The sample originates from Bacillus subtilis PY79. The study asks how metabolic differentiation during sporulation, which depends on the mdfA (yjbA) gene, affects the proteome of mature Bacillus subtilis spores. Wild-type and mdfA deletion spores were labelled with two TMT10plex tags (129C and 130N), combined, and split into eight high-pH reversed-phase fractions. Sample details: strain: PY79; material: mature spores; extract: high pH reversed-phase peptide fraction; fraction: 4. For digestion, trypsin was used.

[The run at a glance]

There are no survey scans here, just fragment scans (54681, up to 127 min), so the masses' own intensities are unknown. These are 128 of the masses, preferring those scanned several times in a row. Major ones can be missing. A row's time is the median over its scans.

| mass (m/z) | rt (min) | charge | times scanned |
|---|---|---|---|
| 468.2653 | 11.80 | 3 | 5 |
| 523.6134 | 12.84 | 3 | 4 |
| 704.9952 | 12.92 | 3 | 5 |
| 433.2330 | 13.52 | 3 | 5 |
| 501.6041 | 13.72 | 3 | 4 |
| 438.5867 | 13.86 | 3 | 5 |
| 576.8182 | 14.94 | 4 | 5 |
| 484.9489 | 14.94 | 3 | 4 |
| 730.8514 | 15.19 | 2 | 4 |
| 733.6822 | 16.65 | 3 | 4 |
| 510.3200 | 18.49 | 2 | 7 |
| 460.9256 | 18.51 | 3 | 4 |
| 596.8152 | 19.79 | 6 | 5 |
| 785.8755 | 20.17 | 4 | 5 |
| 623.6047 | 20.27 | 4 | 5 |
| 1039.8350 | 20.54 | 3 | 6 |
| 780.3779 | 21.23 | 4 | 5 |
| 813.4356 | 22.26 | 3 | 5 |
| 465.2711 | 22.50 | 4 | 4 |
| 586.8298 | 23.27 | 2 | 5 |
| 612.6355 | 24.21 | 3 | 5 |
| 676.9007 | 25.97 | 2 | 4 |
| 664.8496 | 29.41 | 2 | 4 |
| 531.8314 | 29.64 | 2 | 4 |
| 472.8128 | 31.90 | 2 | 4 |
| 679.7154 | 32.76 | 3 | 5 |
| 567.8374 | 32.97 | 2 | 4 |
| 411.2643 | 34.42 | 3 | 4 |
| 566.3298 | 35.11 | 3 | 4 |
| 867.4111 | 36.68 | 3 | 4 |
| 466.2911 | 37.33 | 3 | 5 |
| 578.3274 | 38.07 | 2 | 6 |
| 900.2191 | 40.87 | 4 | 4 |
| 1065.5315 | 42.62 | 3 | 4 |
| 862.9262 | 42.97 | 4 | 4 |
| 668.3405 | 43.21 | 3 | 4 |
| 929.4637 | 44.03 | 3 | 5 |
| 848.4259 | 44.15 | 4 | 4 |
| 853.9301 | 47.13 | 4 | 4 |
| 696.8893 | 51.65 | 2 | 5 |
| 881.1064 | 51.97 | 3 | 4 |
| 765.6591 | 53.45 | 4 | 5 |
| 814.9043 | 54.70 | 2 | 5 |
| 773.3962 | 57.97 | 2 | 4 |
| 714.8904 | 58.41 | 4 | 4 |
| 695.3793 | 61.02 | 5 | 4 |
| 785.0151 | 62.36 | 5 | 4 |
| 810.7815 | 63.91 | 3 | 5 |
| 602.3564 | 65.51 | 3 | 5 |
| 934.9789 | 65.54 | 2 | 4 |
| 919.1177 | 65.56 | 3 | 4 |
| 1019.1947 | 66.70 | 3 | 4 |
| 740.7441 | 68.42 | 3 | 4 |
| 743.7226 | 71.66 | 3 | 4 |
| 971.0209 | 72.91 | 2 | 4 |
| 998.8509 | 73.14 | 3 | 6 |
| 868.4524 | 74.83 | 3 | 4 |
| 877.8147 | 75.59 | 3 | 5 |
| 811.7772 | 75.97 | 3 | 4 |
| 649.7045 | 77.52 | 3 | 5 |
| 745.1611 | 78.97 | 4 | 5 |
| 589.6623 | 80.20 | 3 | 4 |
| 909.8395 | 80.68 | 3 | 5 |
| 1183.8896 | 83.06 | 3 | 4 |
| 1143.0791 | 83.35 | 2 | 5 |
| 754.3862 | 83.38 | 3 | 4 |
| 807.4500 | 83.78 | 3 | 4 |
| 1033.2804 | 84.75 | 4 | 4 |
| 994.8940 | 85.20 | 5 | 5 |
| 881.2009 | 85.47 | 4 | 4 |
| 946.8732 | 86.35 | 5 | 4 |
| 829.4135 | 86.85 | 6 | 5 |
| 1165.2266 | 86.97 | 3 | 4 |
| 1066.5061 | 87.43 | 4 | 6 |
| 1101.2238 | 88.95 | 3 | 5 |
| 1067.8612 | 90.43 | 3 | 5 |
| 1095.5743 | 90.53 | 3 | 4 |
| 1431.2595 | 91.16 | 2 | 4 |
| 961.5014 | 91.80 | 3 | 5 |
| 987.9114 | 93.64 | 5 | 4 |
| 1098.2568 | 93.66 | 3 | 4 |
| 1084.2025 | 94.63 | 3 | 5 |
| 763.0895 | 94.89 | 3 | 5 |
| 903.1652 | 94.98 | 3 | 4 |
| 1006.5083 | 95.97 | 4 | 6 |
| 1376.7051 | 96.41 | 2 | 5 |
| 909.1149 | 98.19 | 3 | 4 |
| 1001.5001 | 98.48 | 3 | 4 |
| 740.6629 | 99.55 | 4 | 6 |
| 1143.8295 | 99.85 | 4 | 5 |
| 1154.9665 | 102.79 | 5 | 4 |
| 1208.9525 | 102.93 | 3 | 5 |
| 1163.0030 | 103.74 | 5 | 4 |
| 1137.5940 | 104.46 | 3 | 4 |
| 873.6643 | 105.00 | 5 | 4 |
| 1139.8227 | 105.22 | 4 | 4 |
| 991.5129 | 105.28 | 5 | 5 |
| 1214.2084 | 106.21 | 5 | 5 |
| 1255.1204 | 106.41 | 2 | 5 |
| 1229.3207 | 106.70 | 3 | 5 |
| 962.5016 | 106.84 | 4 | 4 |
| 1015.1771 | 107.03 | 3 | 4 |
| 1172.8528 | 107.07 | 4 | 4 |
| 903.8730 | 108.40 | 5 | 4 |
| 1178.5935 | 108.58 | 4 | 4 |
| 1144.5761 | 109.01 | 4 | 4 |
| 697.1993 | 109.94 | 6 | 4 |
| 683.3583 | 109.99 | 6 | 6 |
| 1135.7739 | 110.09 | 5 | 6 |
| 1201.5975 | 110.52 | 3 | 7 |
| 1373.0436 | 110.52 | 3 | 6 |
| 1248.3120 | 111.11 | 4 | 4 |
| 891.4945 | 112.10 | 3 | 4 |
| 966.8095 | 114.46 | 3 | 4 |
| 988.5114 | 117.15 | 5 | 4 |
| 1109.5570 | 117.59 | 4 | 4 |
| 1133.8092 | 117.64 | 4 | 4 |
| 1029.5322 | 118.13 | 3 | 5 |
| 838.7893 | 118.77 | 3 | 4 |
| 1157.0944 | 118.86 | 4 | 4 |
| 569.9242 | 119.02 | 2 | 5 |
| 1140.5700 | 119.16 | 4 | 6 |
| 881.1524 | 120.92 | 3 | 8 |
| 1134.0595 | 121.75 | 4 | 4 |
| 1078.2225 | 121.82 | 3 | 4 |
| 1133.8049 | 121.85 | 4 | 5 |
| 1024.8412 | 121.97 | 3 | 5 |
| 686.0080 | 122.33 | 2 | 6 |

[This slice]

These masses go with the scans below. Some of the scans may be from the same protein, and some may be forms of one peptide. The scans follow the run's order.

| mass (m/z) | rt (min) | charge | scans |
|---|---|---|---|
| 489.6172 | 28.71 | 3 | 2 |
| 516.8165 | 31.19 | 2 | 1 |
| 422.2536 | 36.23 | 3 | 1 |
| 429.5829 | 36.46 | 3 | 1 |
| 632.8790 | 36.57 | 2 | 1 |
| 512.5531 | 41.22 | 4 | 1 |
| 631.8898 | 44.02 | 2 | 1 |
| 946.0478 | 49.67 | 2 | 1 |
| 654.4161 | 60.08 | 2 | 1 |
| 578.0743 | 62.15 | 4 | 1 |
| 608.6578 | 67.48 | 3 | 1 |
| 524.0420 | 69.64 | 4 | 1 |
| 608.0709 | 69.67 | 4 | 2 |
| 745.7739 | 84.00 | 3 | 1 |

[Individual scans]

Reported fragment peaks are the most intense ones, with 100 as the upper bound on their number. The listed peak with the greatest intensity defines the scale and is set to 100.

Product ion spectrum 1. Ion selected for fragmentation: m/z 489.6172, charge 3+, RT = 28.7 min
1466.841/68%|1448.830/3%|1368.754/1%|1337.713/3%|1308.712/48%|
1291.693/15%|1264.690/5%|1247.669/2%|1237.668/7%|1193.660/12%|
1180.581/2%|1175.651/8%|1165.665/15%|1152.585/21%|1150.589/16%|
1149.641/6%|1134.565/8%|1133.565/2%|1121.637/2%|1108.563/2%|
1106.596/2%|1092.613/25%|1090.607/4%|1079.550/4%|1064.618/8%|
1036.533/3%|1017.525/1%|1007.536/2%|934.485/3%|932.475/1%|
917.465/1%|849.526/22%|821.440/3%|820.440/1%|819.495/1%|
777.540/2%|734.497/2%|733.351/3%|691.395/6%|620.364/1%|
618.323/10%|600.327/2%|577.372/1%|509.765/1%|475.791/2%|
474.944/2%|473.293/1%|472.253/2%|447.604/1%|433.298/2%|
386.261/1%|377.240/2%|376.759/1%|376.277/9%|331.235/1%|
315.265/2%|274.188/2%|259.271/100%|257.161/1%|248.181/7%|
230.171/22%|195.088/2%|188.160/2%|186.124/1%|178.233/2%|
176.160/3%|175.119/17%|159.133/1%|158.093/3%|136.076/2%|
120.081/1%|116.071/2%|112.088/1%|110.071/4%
Peak labels: 1466.841 is precursor | 1092.613 is b5 | 849.526 is b3 | 230.171 is tag ion | 175.119 is y1 | 1165.665 is a6 | 1193.660 is b6 | 618.323 is y5 | 1175.651 is b6-H2O | 1064.618 is a5 | 1090.607 is y7 | 158.093 is y1-NH3 | 733.351 is y6 | 274.188 is y2 | 377.240 is b1 | 734.497 is b2 | 472.253 is y4-NH3 | 112.088 is imm. R-NH3 | 120.081 is imm. F | 257.161 is y2-NH3
Best match: (+229.16)-FK(+229.16)DENTVR [0.99]
Source protein: Sporulation-specific transcription factor SpoVIF (spoVIF, O31625)

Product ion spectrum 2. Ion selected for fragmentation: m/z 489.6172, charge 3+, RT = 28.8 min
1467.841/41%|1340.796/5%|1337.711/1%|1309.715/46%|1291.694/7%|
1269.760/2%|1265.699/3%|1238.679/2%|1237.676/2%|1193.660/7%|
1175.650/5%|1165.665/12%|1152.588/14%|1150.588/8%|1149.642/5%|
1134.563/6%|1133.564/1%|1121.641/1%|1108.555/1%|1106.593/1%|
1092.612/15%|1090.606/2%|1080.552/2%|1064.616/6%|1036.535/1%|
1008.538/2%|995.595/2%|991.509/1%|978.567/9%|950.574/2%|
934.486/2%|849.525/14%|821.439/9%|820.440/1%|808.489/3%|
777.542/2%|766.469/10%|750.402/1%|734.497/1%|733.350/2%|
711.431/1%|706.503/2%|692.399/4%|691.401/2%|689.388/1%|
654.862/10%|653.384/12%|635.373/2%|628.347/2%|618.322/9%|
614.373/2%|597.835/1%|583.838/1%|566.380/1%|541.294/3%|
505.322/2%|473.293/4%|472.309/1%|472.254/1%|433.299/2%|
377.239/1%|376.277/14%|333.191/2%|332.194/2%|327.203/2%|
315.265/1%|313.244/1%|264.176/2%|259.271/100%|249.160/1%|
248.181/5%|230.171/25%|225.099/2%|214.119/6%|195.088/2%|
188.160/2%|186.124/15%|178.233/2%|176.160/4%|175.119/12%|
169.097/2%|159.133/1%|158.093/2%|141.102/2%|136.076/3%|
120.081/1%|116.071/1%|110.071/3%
The same precursor as scan 1 and at about the same time. Shared peaks include that scan's b2, b3, b5, b6, y1, y5, y6 and y7.
Peak labels: 230.171 is tag ion | 1092.612 is b5 | 849.525 is b3 | 175.119 is y1 | 1165.665 is a6 | 978.567 is b4 | 618.322 is y5 | 1193.660 is b6 | 1064.616 is a5 | 1175.650 is b6-H2O | 1090.606 is y7 | 158.093 is y1-NH3 | 950.574 is a4 | 733.350 is y6 | 706.503 is a2 | 377.239 is b1 | 734.497 is b2 | 472.254 is y4-NH3 | 120.081 is imm. F
Best match: (+229.16)-FK(+229.16)DENTVR [0.99]
Source protein: Sporulation-specific transcription factor SpoVIF (spoVIF, O31625)

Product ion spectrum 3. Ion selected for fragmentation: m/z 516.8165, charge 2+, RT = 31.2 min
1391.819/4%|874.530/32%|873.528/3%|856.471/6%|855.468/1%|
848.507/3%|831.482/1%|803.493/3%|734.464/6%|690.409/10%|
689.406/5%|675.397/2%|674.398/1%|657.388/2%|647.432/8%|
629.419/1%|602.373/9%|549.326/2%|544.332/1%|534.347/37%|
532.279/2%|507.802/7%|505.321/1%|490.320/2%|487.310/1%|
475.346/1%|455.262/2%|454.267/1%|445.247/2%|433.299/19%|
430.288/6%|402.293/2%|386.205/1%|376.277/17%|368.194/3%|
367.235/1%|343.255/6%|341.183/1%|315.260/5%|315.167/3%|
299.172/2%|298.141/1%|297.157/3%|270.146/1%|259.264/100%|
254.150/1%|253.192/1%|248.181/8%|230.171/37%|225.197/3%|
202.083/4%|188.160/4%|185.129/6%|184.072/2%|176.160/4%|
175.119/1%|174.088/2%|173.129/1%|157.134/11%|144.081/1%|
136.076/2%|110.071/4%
Peak labels: 534.347 is y3 | 230.171 is tag ion | 433.299 is y2 | 376.277 is y1 | 157.134 is a2 | 647.432 is y4 | 734.464 is y5 | 185.129 is b2 | 848.507 is y6 | 368.194 is b4-H2O | 297.157 is int. LNS-H2O | 315.167 is int. LNS | 299.172 is b3 | 386.205 is b4 | 629.419 is y4-H2O | 831.482 is y6-NH3
Best match: ALNSLTGK(+229.16) [0.99]
Source protein: Small ribosomal subunit protein uS3 (rpsC, P21465)

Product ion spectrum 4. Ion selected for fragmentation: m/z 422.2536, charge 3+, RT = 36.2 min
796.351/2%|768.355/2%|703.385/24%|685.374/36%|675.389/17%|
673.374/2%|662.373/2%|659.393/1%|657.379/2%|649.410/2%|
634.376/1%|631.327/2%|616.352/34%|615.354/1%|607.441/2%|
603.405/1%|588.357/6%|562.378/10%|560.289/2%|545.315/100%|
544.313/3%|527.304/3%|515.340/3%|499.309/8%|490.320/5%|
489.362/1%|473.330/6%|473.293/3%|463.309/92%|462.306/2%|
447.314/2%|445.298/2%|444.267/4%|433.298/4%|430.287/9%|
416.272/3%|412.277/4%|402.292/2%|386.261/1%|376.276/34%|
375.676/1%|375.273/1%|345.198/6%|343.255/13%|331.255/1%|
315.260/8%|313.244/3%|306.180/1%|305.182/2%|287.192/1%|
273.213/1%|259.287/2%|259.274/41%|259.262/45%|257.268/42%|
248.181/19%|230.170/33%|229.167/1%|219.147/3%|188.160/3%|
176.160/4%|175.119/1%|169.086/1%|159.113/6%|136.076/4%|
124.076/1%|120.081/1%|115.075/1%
Peak labels: 545.315 is b3 | 463.309 is y2 | 685.374 is b5-H2O | 616.352 is b4 | 376.276 is y1 | 230.170 is tag ion | 703.385 is b5 | 675.389 is a5 | 343.255 is b1 | 562.378 is y3 | 430.287 is b2 | 315.260 is a1 | 588.357 is a4 | 412.277 is b2-H2O | 527.304 is b3-H2O | 649.410 is y4 | 445.298 is y2-H2O | 402.292 is a2
Best match: (+229.16)-LSDASVSK(+229.16) [0.99]
Source protein: Small ribosomal subunit protein uS3 (rpsC, P21465)

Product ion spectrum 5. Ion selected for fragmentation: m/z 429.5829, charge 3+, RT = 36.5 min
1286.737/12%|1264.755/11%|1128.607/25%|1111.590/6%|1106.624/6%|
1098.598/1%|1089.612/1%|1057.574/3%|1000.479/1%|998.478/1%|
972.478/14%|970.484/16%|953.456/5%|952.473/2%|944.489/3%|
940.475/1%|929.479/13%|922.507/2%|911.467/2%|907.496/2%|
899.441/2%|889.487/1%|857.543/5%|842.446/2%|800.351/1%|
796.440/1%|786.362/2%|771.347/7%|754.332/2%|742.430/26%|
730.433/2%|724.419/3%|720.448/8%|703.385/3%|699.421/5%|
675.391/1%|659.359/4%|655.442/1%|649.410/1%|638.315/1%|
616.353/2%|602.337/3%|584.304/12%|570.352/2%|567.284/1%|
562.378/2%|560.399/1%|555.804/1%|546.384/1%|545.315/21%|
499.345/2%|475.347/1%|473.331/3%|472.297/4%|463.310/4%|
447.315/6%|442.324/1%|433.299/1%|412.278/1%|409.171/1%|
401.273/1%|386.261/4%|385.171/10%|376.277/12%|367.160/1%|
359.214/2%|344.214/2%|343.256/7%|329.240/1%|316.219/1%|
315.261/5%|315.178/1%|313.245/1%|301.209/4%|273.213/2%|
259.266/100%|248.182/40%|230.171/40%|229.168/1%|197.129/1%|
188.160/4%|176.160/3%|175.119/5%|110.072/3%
Peak labels: 230.171 is tag ion | 1286.737 is precursor | 376.277 is y1 | 720.448 is y5 | 343.256 is b1 | 315.261 is a1 | 463.310 is y2 | 944.489 is y7 | 911.467 is b7 | 562.378 is y3 | 649.410 is y4 | 412.278 is b2-H2O
Best match: (+229.16)-LSDASVSK(+229.16) and a sodium ion in place of a proton (+21.982 Da), position not fixed by the fragments [0.40]; other [0.60]
Source protein: Small ribosomal subunit protein uS3 (rpsC, P21465), if the peptide is right

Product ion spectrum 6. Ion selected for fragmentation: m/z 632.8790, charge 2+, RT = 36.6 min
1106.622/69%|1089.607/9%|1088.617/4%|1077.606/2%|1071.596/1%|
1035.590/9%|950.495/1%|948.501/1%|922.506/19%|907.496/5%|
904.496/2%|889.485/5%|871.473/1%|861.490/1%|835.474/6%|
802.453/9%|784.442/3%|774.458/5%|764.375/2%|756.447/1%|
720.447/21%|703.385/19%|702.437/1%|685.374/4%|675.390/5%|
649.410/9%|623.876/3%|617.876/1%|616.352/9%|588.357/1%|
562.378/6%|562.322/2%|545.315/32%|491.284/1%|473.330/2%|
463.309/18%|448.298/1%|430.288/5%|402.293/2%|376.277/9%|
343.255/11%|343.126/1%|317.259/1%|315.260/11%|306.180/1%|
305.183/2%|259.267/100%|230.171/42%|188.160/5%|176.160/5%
Same neutral mass as scan 4, at another charge and at about the same time. Shared peaks include that scan's b2, b3, b4, b5, y1, y2, y3 and y4.
Peak labels: 230.171 is tag ion | 545.315 is b3 | 720.447 is y5 | 703.385 is b5 | 922.506 is y7 | 463.309 is y2 | 315.260 is a1 | 343.255 is b1 | 649.410 is y4 | 616.352 is b4 | 802.453 is b6 | 376.277 is y1 | 562.378 is y3 | 835.474 is y6 | 774.458 is a6 | 889.485 is b7 | 430.288 is b2 | 675.390 is a5 | 685.374 is b5-H2O | 623.876 is precursor-H2O++ | 784.442 is b6-H2O | 402.293 is a2 | 904.496 is y7-H2O | 871.473 is b7-H2O | 588.357 is a4 | 861.490 is a7 | 702.437 is y5-H2O
Best match: (+229.16)-LSDASVSK(+229.16) [0.99]
Source protein: Small ribosomal subunit protein uS3 (rpsC, P21465)

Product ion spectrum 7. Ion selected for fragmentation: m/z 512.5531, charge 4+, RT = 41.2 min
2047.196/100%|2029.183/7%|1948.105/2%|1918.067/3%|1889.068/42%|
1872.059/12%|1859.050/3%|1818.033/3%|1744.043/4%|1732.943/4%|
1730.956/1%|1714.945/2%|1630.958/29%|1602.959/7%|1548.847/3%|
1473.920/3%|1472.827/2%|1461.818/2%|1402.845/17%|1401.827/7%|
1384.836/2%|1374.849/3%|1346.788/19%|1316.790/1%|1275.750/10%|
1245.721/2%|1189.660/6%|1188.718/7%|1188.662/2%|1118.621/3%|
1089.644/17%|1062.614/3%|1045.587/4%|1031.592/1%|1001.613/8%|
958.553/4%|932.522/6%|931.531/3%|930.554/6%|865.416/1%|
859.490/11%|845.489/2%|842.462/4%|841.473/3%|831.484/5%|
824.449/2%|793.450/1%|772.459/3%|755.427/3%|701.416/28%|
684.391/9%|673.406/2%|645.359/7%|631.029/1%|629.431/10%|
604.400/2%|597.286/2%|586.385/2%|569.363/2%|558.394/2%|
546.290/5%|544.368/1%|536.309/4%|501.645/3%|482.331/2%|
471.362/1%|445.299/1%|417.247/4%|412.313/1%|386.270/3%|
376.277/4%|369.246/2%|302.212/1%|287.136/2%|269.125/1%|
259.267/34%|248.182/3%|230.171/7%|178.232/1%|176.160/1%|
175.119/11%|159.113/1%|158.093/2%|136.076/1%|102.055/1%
Peak labels: 2047.196 is precursor | 1630.958 is b11 | 701.416 is b4 | 1346.788 is y10 | 1089.644 is y7 | 1402.845 is b9 | 859.490 is b6 | 175.119 is y1 | 1275.750 is y9 | 684.391 is b4-NH3 | 645.359 is y5 | 1188.718 is y8 | 230.171 is tag ion | 1602.959 is a11 | 930.554 is a7 | 546.290 is y4 | 417.247 is y3 | 958.553 is b7 | 842.462 is b6-NH3 | 1045.587 is b8 | 1744.043 is b12 | 1374.849 is a9 | 755.427 is b5-NH3 | 841.473 is b6-H2O | 386.270 is b1 | 1548.847 is y12 | 772.459 is b5 | 1461.818 is y11 | 586.385 is b3 | 673.406 is int. SK(+229.16)VE | 482.331 is b2-NH3 | 569.363 is b3-NH3 | 558.394 is a3 | 1384.836 is b9-H2O | 158.093 is y1-NH3 | 287.136 is y2-NH3 | 544.368 is int. VSK(+229.16) | 471.362 is a2 | 102.055 is imm. E
Best match: (+229.16)-RLSDASVSK(+229.16)VEIER [0.99]
Source protein: Small ribosomal subunit protein uS3 (rpsC, P21465)

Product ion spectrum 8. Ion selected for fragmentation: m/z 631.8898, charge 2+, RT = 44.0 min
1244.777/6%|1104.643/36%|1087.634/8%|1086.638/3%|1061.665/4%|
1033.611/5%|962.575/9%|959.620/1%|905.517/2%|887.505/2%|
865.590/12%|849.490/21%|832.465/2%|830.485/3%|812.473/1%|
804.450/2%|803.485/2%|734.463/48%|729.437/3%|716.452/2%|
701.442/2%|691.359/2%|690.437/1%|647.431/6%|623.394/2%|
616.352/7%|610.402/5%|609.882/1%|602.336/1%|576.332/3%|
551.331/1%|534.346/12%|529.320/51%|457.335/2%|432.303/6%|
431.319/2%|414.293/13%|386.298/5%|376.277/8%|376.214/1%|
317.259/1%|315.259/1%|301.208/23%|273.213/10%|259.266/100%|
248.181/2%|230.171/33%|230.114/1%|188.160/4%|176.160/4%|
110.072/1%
Relative to scan 3, the neutral mass is about 230.15 Da heavier. The peaks in common include scan 3's y1, y3, y4 and y5. Shifted by that mass: that scan's b3 to 529.320, b4 to 616.352.
Peak labels: 529.320 is b3 | 734.463 is y5 | 230.171 is tag ion | 301.208 is b1 | 849.490 is y6 | 414.293 is b2 | 534.346 is y3 | 273.213 is a1 | 962.575 is y7 | 376.277 is y1 | 616.352 is b4 | 647.431 is y4 | 386.298 is a2 | 729.437 is b5 | 830.485 is b6 | 832.465 is y6-NH3 | 716.452 is y5-H2O | 701.442 is a5 | 887.505 is b7 | 812.473 is b6-H2O
Best match: (+229.16)-ALN(+0.98)SLTGK(+229.16) [0.99]
Source protein: Small ribosomal subunit protein uS3 (rpsC, P21465)

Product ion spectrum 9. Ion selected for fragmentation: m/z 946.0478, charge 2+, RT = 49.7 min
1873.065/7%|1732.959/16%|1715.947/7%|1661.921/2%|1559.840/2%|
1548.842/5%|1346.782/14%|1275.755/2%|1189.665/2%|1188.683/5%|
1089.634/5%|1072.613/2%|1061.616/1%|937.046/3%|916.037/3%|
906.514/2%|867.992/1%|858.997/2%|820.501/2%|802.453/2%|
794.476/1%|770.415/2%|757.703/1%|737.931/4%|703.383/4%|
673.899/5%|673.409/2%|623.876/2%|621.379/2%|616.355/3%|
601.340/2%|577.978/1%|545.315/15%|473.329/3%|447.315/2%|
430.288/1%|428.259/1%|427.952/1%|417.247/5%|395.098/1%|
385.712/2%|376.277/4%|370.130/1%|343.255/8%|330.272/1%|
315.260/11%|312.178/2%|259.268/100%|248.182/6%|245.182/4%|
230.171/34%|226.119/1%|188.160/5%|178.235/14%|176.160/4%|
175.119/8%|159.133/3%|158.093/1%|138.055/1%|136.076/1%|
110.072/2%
Compared with scan 7, the neutral mass is about 156.10 Da lighter. Recurring here: scan 7's y1, y3, y9, y10 and y12. Moved by the same mass: scan 7's b3 to 430.288 (b2 here), b4 to 545.315 (b3 here), b5 to 616.355 (b4 here), b6 to 703.383 (b5 here), b7 to 802.453 (b6 here).
Peak labels: 230.171 is tag ion | 545.315 is b3 | 1346.782 is y10 | 315.260 is a1 | 343.255 is b1 | 175.119 is y1 | 1548.842 is y12 | 673.899 is y10++ | 417.247 is y3 | 737.931 is b10++ | 703.383 is b5 | 937.046 is precursor-H2O++ | 616.355 is b4 | 1275.755 is y9 | 802.453 is b6 | 673.409 is b9++ | 623.876 is b8++ | 858.997 is b12++ | 1072.613 is y7-NH3 | 794.476 is b11++ | 430.288 is b2 | 158.093 is y1-NH3
Best match: (+229.16)-LSDASVSK(+229.16)VEIER [0.99]
Source protein: Small ribosomal subunit protein uS3 (rpsC, P21465)

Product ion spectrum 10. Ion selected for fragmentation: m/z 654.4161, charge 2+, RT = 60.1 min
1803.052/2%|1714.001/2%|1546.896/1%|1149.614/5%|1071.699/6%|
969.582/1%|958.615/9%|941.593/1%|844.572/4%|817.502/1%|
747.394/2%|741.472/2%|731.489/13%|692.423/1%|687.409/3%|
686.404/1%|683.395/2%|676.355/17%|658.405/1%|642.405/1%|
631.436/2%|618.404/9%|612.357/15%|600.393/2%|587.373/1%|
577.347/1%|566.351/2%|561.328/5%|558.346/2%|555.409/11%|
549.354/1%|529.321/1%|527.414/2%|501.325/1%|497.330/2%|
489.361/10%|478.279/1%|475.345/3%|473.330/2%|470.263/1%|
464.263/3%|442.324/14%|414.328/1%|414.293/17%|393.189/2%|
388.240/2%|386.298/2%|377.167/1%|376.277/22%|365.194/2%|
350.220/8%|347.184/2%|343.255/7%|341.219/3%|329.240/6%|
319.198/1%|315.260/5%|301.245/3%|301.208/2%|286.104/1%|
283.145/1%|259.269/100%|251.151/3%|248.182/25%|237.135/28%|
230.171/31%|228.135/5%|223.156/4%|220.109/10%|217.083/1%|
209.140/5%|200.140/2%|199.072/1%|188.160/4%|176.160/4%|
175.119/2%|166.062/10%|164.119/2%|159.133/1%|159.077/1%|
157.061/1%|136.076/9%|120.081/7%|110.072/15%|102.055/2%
Peak labels: 230.171 is tag ion | 237.135 is b2 | 376.277 is y1 | 110.072 is imm. H | 731.489 is y4 | 489.361 is y2 | 618.404 is y3 | 958.615 is y6 | 350.220 is b3 | 1071.699 is y7 | 209.140 is a2 | 844.572 is y5 | 464.263 is b4 | 341.219 is int. INI | 102.055 is imm. E | 600.393 is y3-H2O | 365.194 is int. HIN | 470.263 is int. NILE | 577.347 is b5 | 941.593 is y6-NH3 | 478.279 is int. HINI | 549.354 is a5
Best match: VHINILEIK(+229.16) [0.99]
Source protein: Small ribosomal subunit protein uS3 (rpsC, P21465)

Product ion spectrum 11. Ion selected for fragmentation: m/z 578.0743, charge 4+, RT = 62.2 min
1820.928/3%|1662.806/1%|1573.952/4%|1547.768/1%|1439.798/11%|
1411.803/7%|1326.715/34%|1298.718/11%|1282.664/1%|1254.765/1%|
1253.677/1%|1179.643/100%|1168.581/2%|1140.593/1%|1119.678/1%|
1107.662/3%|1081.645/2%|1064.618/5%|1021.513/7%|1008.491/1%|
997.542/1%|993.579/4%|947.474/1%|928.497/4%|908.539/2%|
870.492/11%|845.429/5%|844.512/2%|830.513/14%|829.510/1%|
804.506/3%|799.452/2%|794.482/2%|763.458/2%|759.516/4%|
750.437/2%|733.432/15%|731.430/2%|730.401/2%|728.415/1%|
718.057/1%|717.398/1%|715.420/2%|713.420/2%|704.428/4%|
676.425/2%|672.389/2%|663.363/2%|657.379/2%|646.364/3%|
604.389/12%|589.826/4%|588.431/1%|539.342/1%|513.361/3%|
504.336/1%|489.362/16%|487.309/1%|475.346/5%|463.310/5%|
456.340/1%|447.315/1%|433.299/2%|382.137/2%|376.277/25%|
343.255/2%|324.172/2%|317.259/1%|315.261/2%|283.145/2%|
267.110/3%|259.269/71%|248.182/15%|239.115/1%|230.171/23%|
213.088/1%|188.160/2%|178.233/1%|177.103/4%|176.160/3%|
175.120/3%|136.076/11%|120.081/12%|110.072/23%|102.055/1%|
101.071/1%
Peak labels: 1179.643 is b7 | 1326.715 is b8 | 376.277 is y1 | 230.171 is tag ion | 110.072 is imm. H | 489.362 is y2 | 733.432 is y4 | 830.513 is b4 | 120.081 is imm. F | 604.389 is y3 | 1439.798 is b9 | 870.492 is y5 | 136.076 is imm. Y | 1298.718 is a8 | 1411.803 is a9 | 1064.618 is b6 | 993.579 is b5 | 1820.928 is b12 | 267.110 is int. HE | 715.420 is y4-H2O | 382.137 is int. HED | 239.115 is int. HE-CO | 102.055 is imm. E
Best match: (+229.16)-AGK(+229.16)DYADFLHEDLK(+229.16) [0.99]
Source protein: Small ribosomal subunit protein uS3 (rpsC, P21465)

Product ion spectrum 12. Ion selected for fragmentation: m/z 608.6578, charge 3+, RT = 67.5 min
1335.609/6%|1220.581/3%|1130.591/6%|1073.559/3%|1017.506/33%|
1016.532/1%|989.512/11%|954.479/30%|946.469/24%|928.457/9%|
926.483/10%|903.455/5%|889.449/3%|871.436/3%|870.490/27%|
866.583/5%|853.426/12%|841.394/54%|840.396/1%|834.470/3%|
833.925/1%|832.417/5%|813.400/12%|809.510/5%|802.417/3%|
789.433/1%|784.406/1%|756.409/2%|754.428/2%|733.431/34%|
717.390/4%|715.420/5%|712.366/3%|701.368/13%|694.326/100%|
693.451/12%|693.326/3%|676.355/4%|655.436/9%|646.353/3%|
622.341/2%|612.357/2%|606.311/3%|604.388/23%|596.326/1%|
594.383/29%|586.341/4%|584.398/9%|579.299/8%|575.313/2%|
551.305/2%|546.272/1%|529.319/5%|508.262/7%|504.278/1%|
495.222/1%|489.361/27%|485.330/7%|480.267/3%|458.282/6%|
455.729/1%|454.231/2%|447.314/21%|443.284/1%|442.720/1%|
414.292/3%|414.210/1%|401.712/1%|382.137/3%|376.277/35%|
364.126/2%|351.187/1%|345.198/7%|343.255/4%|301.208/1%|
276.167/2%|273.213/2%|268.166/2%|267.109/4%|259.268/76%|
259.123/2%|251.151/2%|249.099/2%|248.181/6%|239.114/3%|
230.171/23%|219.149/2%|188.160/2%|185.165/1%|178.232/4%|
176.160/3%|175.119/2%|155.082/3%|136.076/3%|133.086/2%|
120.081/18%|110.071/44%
Against scan 11, the neutral mass is about 485.32 Da lighter. Recurring here: that scan's y1, y2, y3, y4 and y5. Shifted by that mass: that scan's b4 to 345.198 (b1 here), b5 to 508.262 (b2 here), b6 to 579.299 (b3 here), b7 to 694.326 (b4 here), b8 to 841.394 (b5 here).
Peak labels: 694.326 is b4 | 841.394 is b5 | 110.071 is imm. H | 376.277 is y1 | 733.431 is y4 | 954.479 is b6 | 489.361 is y2 | 870.490 is y5 | 230.171 is tag ion | 604.388 is y3 | 120.081 is imm. F | 813.400 is a5 | 926.483 is a6 | 579.299 is b3 | 508.262 is b2 | 345.198 is b1 | 1335.609 is b9 | 715.420 is y4-H2O | 267.109 is int. HE | 382.137 is int. HED | 239.114 is int. HE-CO | 136.076 is imm. Y | 1220.581 is b8 | 480.267 is a2 | 364.126 is int. HED-H2O | 249.099 is int. HE-H2O | 251.151 is int. LH | 551.305 is a3 | 495.222 is int. LHED | 546.272 is b7++
Best match: (+229.16)-DYADFLHEDLK(+229.16) [0.99]
Source protein: Small ribosomal subunit protein uS3 (rpsC, P21465)
Probable co-eluting peptide: (+229.16)-ALAVAPGLADAAAVETR [z=3] - 175.119 is y1 | 276.167 is y2 | 414.292 is b2 | 485.330 is b3 | 504.278 is y4 | 575.313 is y5 | 584.398 is b4 | 646.353 is y6 | 655.436 is b5 | 717.390 is y7 | 809.510 is b7 | 832.417 is y8 | 903.455 is y9 | 1073.559 is y11

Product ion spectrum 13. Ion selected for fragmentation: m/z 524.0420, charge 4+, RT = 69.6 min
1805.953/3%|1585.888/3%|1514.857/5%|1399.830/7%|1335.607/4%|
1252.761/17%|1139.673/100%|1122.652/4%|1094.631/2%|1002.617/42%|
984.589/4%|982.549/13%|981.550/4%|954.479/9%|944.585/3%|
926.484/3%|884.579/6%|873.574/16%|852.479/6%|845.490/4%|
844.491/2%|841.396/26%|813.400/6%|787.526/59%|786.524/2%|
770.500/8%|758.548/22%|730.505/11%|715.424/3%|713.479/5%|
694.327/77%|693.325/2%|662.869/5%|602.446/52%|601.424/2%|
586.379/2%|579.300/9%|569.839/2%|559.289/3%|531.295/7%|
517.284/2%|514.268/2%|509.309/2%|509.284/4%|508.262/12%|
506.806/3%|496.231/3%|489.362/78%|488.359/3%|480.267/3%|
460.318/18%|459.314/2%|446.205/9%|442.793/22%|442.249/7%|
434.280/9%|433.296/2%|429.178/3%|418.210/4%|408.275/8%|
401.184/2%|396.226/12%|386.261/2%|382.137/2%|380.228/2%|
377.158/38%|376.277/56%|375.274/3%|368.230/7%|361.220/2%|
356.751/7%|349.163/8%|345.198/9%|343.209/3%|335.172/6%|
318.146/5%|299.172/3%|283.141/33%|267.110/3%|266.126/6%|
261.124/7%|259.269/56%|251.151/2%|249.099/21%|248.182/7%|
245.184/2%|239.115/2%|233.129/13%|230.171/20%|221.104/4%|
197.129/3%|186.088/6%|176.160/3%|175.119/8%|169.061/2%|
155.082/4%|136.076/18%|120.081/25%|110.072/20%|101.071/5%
Against scan 12, this peptide measures about 269.19 Da heavier. Recurring here: that scan's b1, b2, b3, b4, b5, b6 and b9. Moved by the same mass: scan 12's y2 to 758.548 (y4 here), y3 to 873.574 (y5 here), y4 to 1002.617 (y6 here), y5 to 1139.673 (y7 here).
Peak labels: 1139.673 is y7 | 694.327 is b4 | 1002.617 is y6 | 841.396 is b5 | 120.081 is imm. F | 758.548 is y4 | 110.072 is imm. H | 230.171 is tag ion | 136.076 is imm. Y | 1252.761 is y8 | 873.574 is y5 | 508.262 is b2 | 954.479 is b6 | 579.300 is b3 | 345.198 is b1 | 175.119 is y1 | 1399.830 is y9 | 813.400 is a5 | 1514.857 is y10 | 1122.652 is y7-NH3 | 1335.607 is b9 | 480.267 is a2 | 1805.953 is b11 | 1585.888 is y11 | 926.484 is a6 | 715.424 is int. EDLK(+229.16) | 382.137 is int. HED | 586.379 is int. DLK(+229.16)
Best match: (+229.16)-DYADFLHEDLK(+229.16)IR [0.99]
Source protein: Small ribosomal subunit protein uS3 (rpsC, P21465)

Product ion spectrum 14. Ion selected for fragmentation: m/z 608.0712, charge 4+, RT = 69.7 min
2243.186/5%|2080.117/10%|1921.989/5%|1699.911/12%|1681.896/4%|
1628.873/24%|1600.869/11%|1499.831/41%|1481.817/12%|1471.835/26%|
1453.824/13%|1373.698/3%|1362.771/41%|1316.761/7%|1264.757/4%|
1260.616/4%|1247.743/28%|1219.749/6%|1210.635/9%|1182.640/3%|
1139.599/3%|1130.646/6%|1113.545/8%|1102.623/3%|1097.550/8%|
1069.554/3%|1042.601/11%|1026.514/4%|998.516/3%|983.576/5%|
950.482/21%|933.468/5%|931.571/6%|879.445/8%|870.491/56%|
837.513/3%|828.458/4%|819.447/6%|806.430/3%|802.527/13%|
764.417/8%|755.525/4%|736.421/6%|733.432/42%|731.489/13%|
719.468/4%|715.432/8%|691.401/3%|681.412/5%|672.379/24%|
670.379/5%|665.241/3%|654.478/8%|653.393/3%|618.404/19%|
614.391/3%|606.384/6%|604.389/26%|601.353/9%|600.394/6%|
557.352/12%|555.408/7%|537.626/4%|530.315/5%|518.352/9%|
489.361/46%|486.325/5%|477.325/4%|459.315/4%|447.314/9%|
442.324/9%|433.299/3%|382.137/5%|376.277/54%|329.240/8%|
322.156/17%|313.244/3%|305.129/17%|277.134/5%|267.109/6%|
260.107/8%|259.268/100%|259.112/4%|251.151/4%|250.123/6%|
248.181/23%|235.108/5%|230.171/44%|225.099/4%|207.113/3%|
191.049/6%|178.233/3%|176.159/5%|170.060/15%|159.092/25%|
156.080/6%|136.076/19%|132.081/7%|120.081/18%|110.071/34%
Against scan 11, this peptide measures about 119.99 Da heavier. Recurring here: scan 11's y1, y2, y3, y4 and y5.
Peak labels: 870.491 is y5 | 376.277 is y1 | 489.361 is y2 | 230.171 is tag ion | 733.432 is y4 | 110.071 is imm. H | 604.389 is y3 | 159.092 is imm. W | 136.076 is imm. Y | 120.081 is imm. F | 322.156 is a2 | 2080.117 is y14 | 601.353 is int. AGK(+229.16)D | 1130.646 is y7 | 530.315 is int. GK(+229.16)D | 983.576 is y6 | 2243.186 is y15 | 486.325 is int. AGK(+229.16) | 382.137 is int. HED | 933.468 is b6-NH3
Best match: WYAGK(+229.16)DYADFLHEDLK(+229.16) [0.99]
Source protein: Small ribosomal subunit protein uS3 (rpsC, P21465)

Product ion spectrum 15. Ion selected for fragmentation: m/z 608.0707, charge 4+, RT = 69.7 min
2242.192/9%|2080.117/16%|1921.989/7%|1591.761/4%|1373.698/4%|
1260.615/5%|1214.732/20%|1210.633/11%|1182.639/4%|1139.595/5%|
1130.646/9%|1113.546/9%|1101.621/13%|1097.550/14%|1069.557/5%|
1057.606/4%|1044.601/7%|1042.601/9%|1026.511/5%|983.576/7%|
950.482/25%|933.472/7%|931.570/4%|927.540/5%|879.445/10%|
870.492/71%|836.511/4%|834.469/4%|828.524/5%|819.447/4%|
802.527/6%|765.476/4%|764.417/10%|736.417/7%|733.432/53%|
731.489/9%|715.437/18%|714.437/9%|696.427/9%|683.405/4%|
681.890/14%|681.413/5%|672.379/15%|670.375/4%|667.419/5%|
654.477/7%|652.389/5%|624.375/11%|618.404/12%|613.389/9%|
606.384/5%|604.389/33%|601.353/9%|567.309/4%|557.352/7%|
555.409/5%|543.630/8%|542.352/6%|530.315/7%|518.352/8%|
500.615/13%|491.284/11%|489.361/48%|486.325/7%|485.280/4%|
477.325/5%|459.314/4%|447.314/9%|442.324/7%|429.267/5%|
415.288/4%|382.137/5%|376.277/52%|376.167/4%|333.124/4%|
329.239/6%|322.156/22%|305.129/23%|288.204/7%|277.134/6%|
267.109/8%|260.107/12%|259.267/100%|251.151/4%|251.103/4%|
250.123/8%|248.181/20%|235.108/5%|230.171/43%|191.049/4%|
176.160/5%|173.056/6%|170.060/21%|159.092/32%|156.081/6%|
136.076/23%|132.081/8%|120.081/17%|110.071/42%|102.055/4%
The same precursor as scan 14 and at about the same time. Recurring here: that scan's y1, y2, y3, y4, y5, y6, y7 and y14.
Peak labels: 870.492 is y5 | 733.432 is y4 | 376.277 is y1 | 489.361 is y2 | 230.171 is tag ion | 110.071 is imm. H | 604.389 is y3 | 159.092 is imm. W | 136.076 is imm. Y | 322.156 is a2 | 120.081 is imm. F | 2080.117 is y14 | 1130.646 is y7 | 601.353 is int. AGK(+229.16)D | 486.325 is int. AGK(+229.16) | 933.472 is b6-NH3 | 983.576 is y6 | 530.315 is int. GK(+229.16)D | 382.137 is int. HED | 102.055 is imm. E
Best match: WYAGK(+229.16)DYADFLHEDLK(+229.16) [0.99]
Source protein: Small ribosomal subunit protein uS3 (rpsC, P21465)

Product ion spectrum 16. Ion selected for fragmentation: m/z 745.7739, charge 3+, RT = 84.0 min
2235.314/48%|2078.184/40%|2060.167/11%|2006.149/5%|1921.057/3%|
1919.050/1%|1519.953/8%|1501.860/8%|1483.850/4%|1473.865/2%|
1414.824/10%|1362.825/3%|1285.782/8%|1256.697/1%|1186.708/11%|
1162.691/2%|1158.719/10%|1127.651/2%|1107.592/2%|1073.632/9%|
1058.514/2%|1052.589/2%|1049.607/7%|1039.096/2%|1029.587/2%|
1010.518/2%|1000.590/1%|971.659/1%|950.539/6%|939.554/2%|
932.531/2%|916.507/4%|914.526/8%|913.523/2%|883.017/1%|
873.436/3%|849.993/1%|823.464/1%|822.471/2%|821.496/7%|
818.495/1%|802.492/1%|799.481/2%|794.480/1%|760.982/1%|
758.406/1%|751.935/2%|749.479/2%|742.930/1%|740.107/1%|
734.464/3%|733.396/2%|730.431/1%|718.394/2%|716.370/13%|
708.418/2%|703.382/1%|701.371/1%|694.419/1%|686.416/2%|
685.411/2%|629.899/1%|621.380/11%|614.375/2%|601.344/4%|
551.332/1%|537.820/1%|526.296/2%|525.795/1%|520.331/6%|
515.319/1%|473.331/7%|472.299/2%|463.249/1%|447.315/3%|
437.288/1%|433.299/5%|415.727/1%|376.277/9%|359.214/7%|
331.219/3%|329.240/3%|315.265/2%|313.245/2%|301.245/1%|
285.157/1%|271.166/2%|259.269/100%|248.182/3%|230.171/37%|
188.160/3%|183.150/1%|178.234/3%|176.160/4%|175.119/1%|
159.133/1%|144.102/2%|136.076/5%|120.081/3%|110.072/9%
Peak labels: 2235.314 is precursor | 230.171 is tag ion | 716.370 is b4 | 621.380 is y4 | 1186.708 is b6 | 1158.719 is a6 | 1414.824 is b8 | 1073.632 is b5 | 376.277 is y1 | 1501.860 is b9 | 1519.953 is y10 | 1285.782 is b7 | 821.496 is y6 | 1049.607 is y8 | 359.214 is b1 | 950.539 is y7 | 520.331 is y3 | 433.299 is y2 | 1483.850 is b9-H2O | 601.344 is b3 | 734.464 is y5 | 331.219 is a1 | 472.299 is b2 | 1473.865 is a9 | 1162.691 is y9 | 932.531 is y7-H2O | 740.107 is precursor-NH3+++ | 849.993 is b11-NH3++
Best match: (+229.16)-ELEDK(+229.16)IVESITSGK(+229.16) [0.99]
Source protein: Sporulation-specific transcription factor SpoVIF (spoVIF, O31625)

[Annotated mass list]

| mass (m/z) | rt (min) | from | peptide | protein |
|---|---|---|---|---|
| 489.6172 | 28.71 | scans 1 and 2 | (+229.16)-FK(+229.16)DENTVR | spoVIF |
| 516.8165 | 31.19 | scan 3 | ALNSLTGK(+229.16) | rpsC |
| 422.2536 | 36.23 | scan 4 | (+229.16)-LSDASVSK(+229.16) | rpsC |
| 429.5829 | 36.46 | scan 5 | (+229.16)-LSDASVSK(+229.16) with a sodium ion in place of a proton (+21.982 Da); the site is not settled (only a guess) | rpsC, if the peptide is right |
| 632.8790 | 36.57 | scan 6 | (+229.16)-LSDASVSK(+229.16) | rpsC |
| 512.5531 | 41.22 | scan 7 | (+229.16)-RLSDASVSK(+229.16)VEIER | rpsC |
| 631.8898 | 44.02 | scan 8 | (+229.16)-ALN(+0.98)SLTGK(+229.16) | rpsC |
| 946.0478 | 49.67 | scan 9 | (+229.16)-LSDASVSK(+229.16)VEIER | rpsC |
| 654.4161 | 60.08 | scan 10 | VHINILEIK(+229.16) | rpsC |
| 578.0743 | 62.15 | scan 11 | (+229.16)-AGK(+229.16)DYADFLHEDLK(+229.16) | rpsC |
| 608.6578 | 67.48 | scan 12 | (+229.16)-DYADFLHEDLK(+229.16) | rpsC |
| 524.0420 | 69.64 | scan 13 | (+229.16)-DYADFLHEDLK(+229.16)IR | rpsC |
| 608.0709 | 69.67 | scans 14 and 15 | WYAGK(+229.16)DYADFLHEDLK(+229.16) | rpsC |
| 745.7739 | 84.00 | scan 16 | (+229.16)-ELEDK(+229.16)IVESITSGK(+229.16) | spoVIF |

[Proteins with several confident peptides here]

- Scans 1, 2 and 16: 2 peptides of Sporulation-specific transcription factor SpoVIF (spoVIF, O31625). These scans cover residues 32-39 and 56-69 of its 84 residues.
- Scans 3, 4, 6, 7, 8, 9, 10, 11, 12, 13, 14 and 15: 9 peptides of Small ribosomal subunit protein uS3 (rpsC, P21465). These scans cover residues 22-39, 45-58, 89-96 and 98-106 of its 218 residues. Scan 5 may belong here too.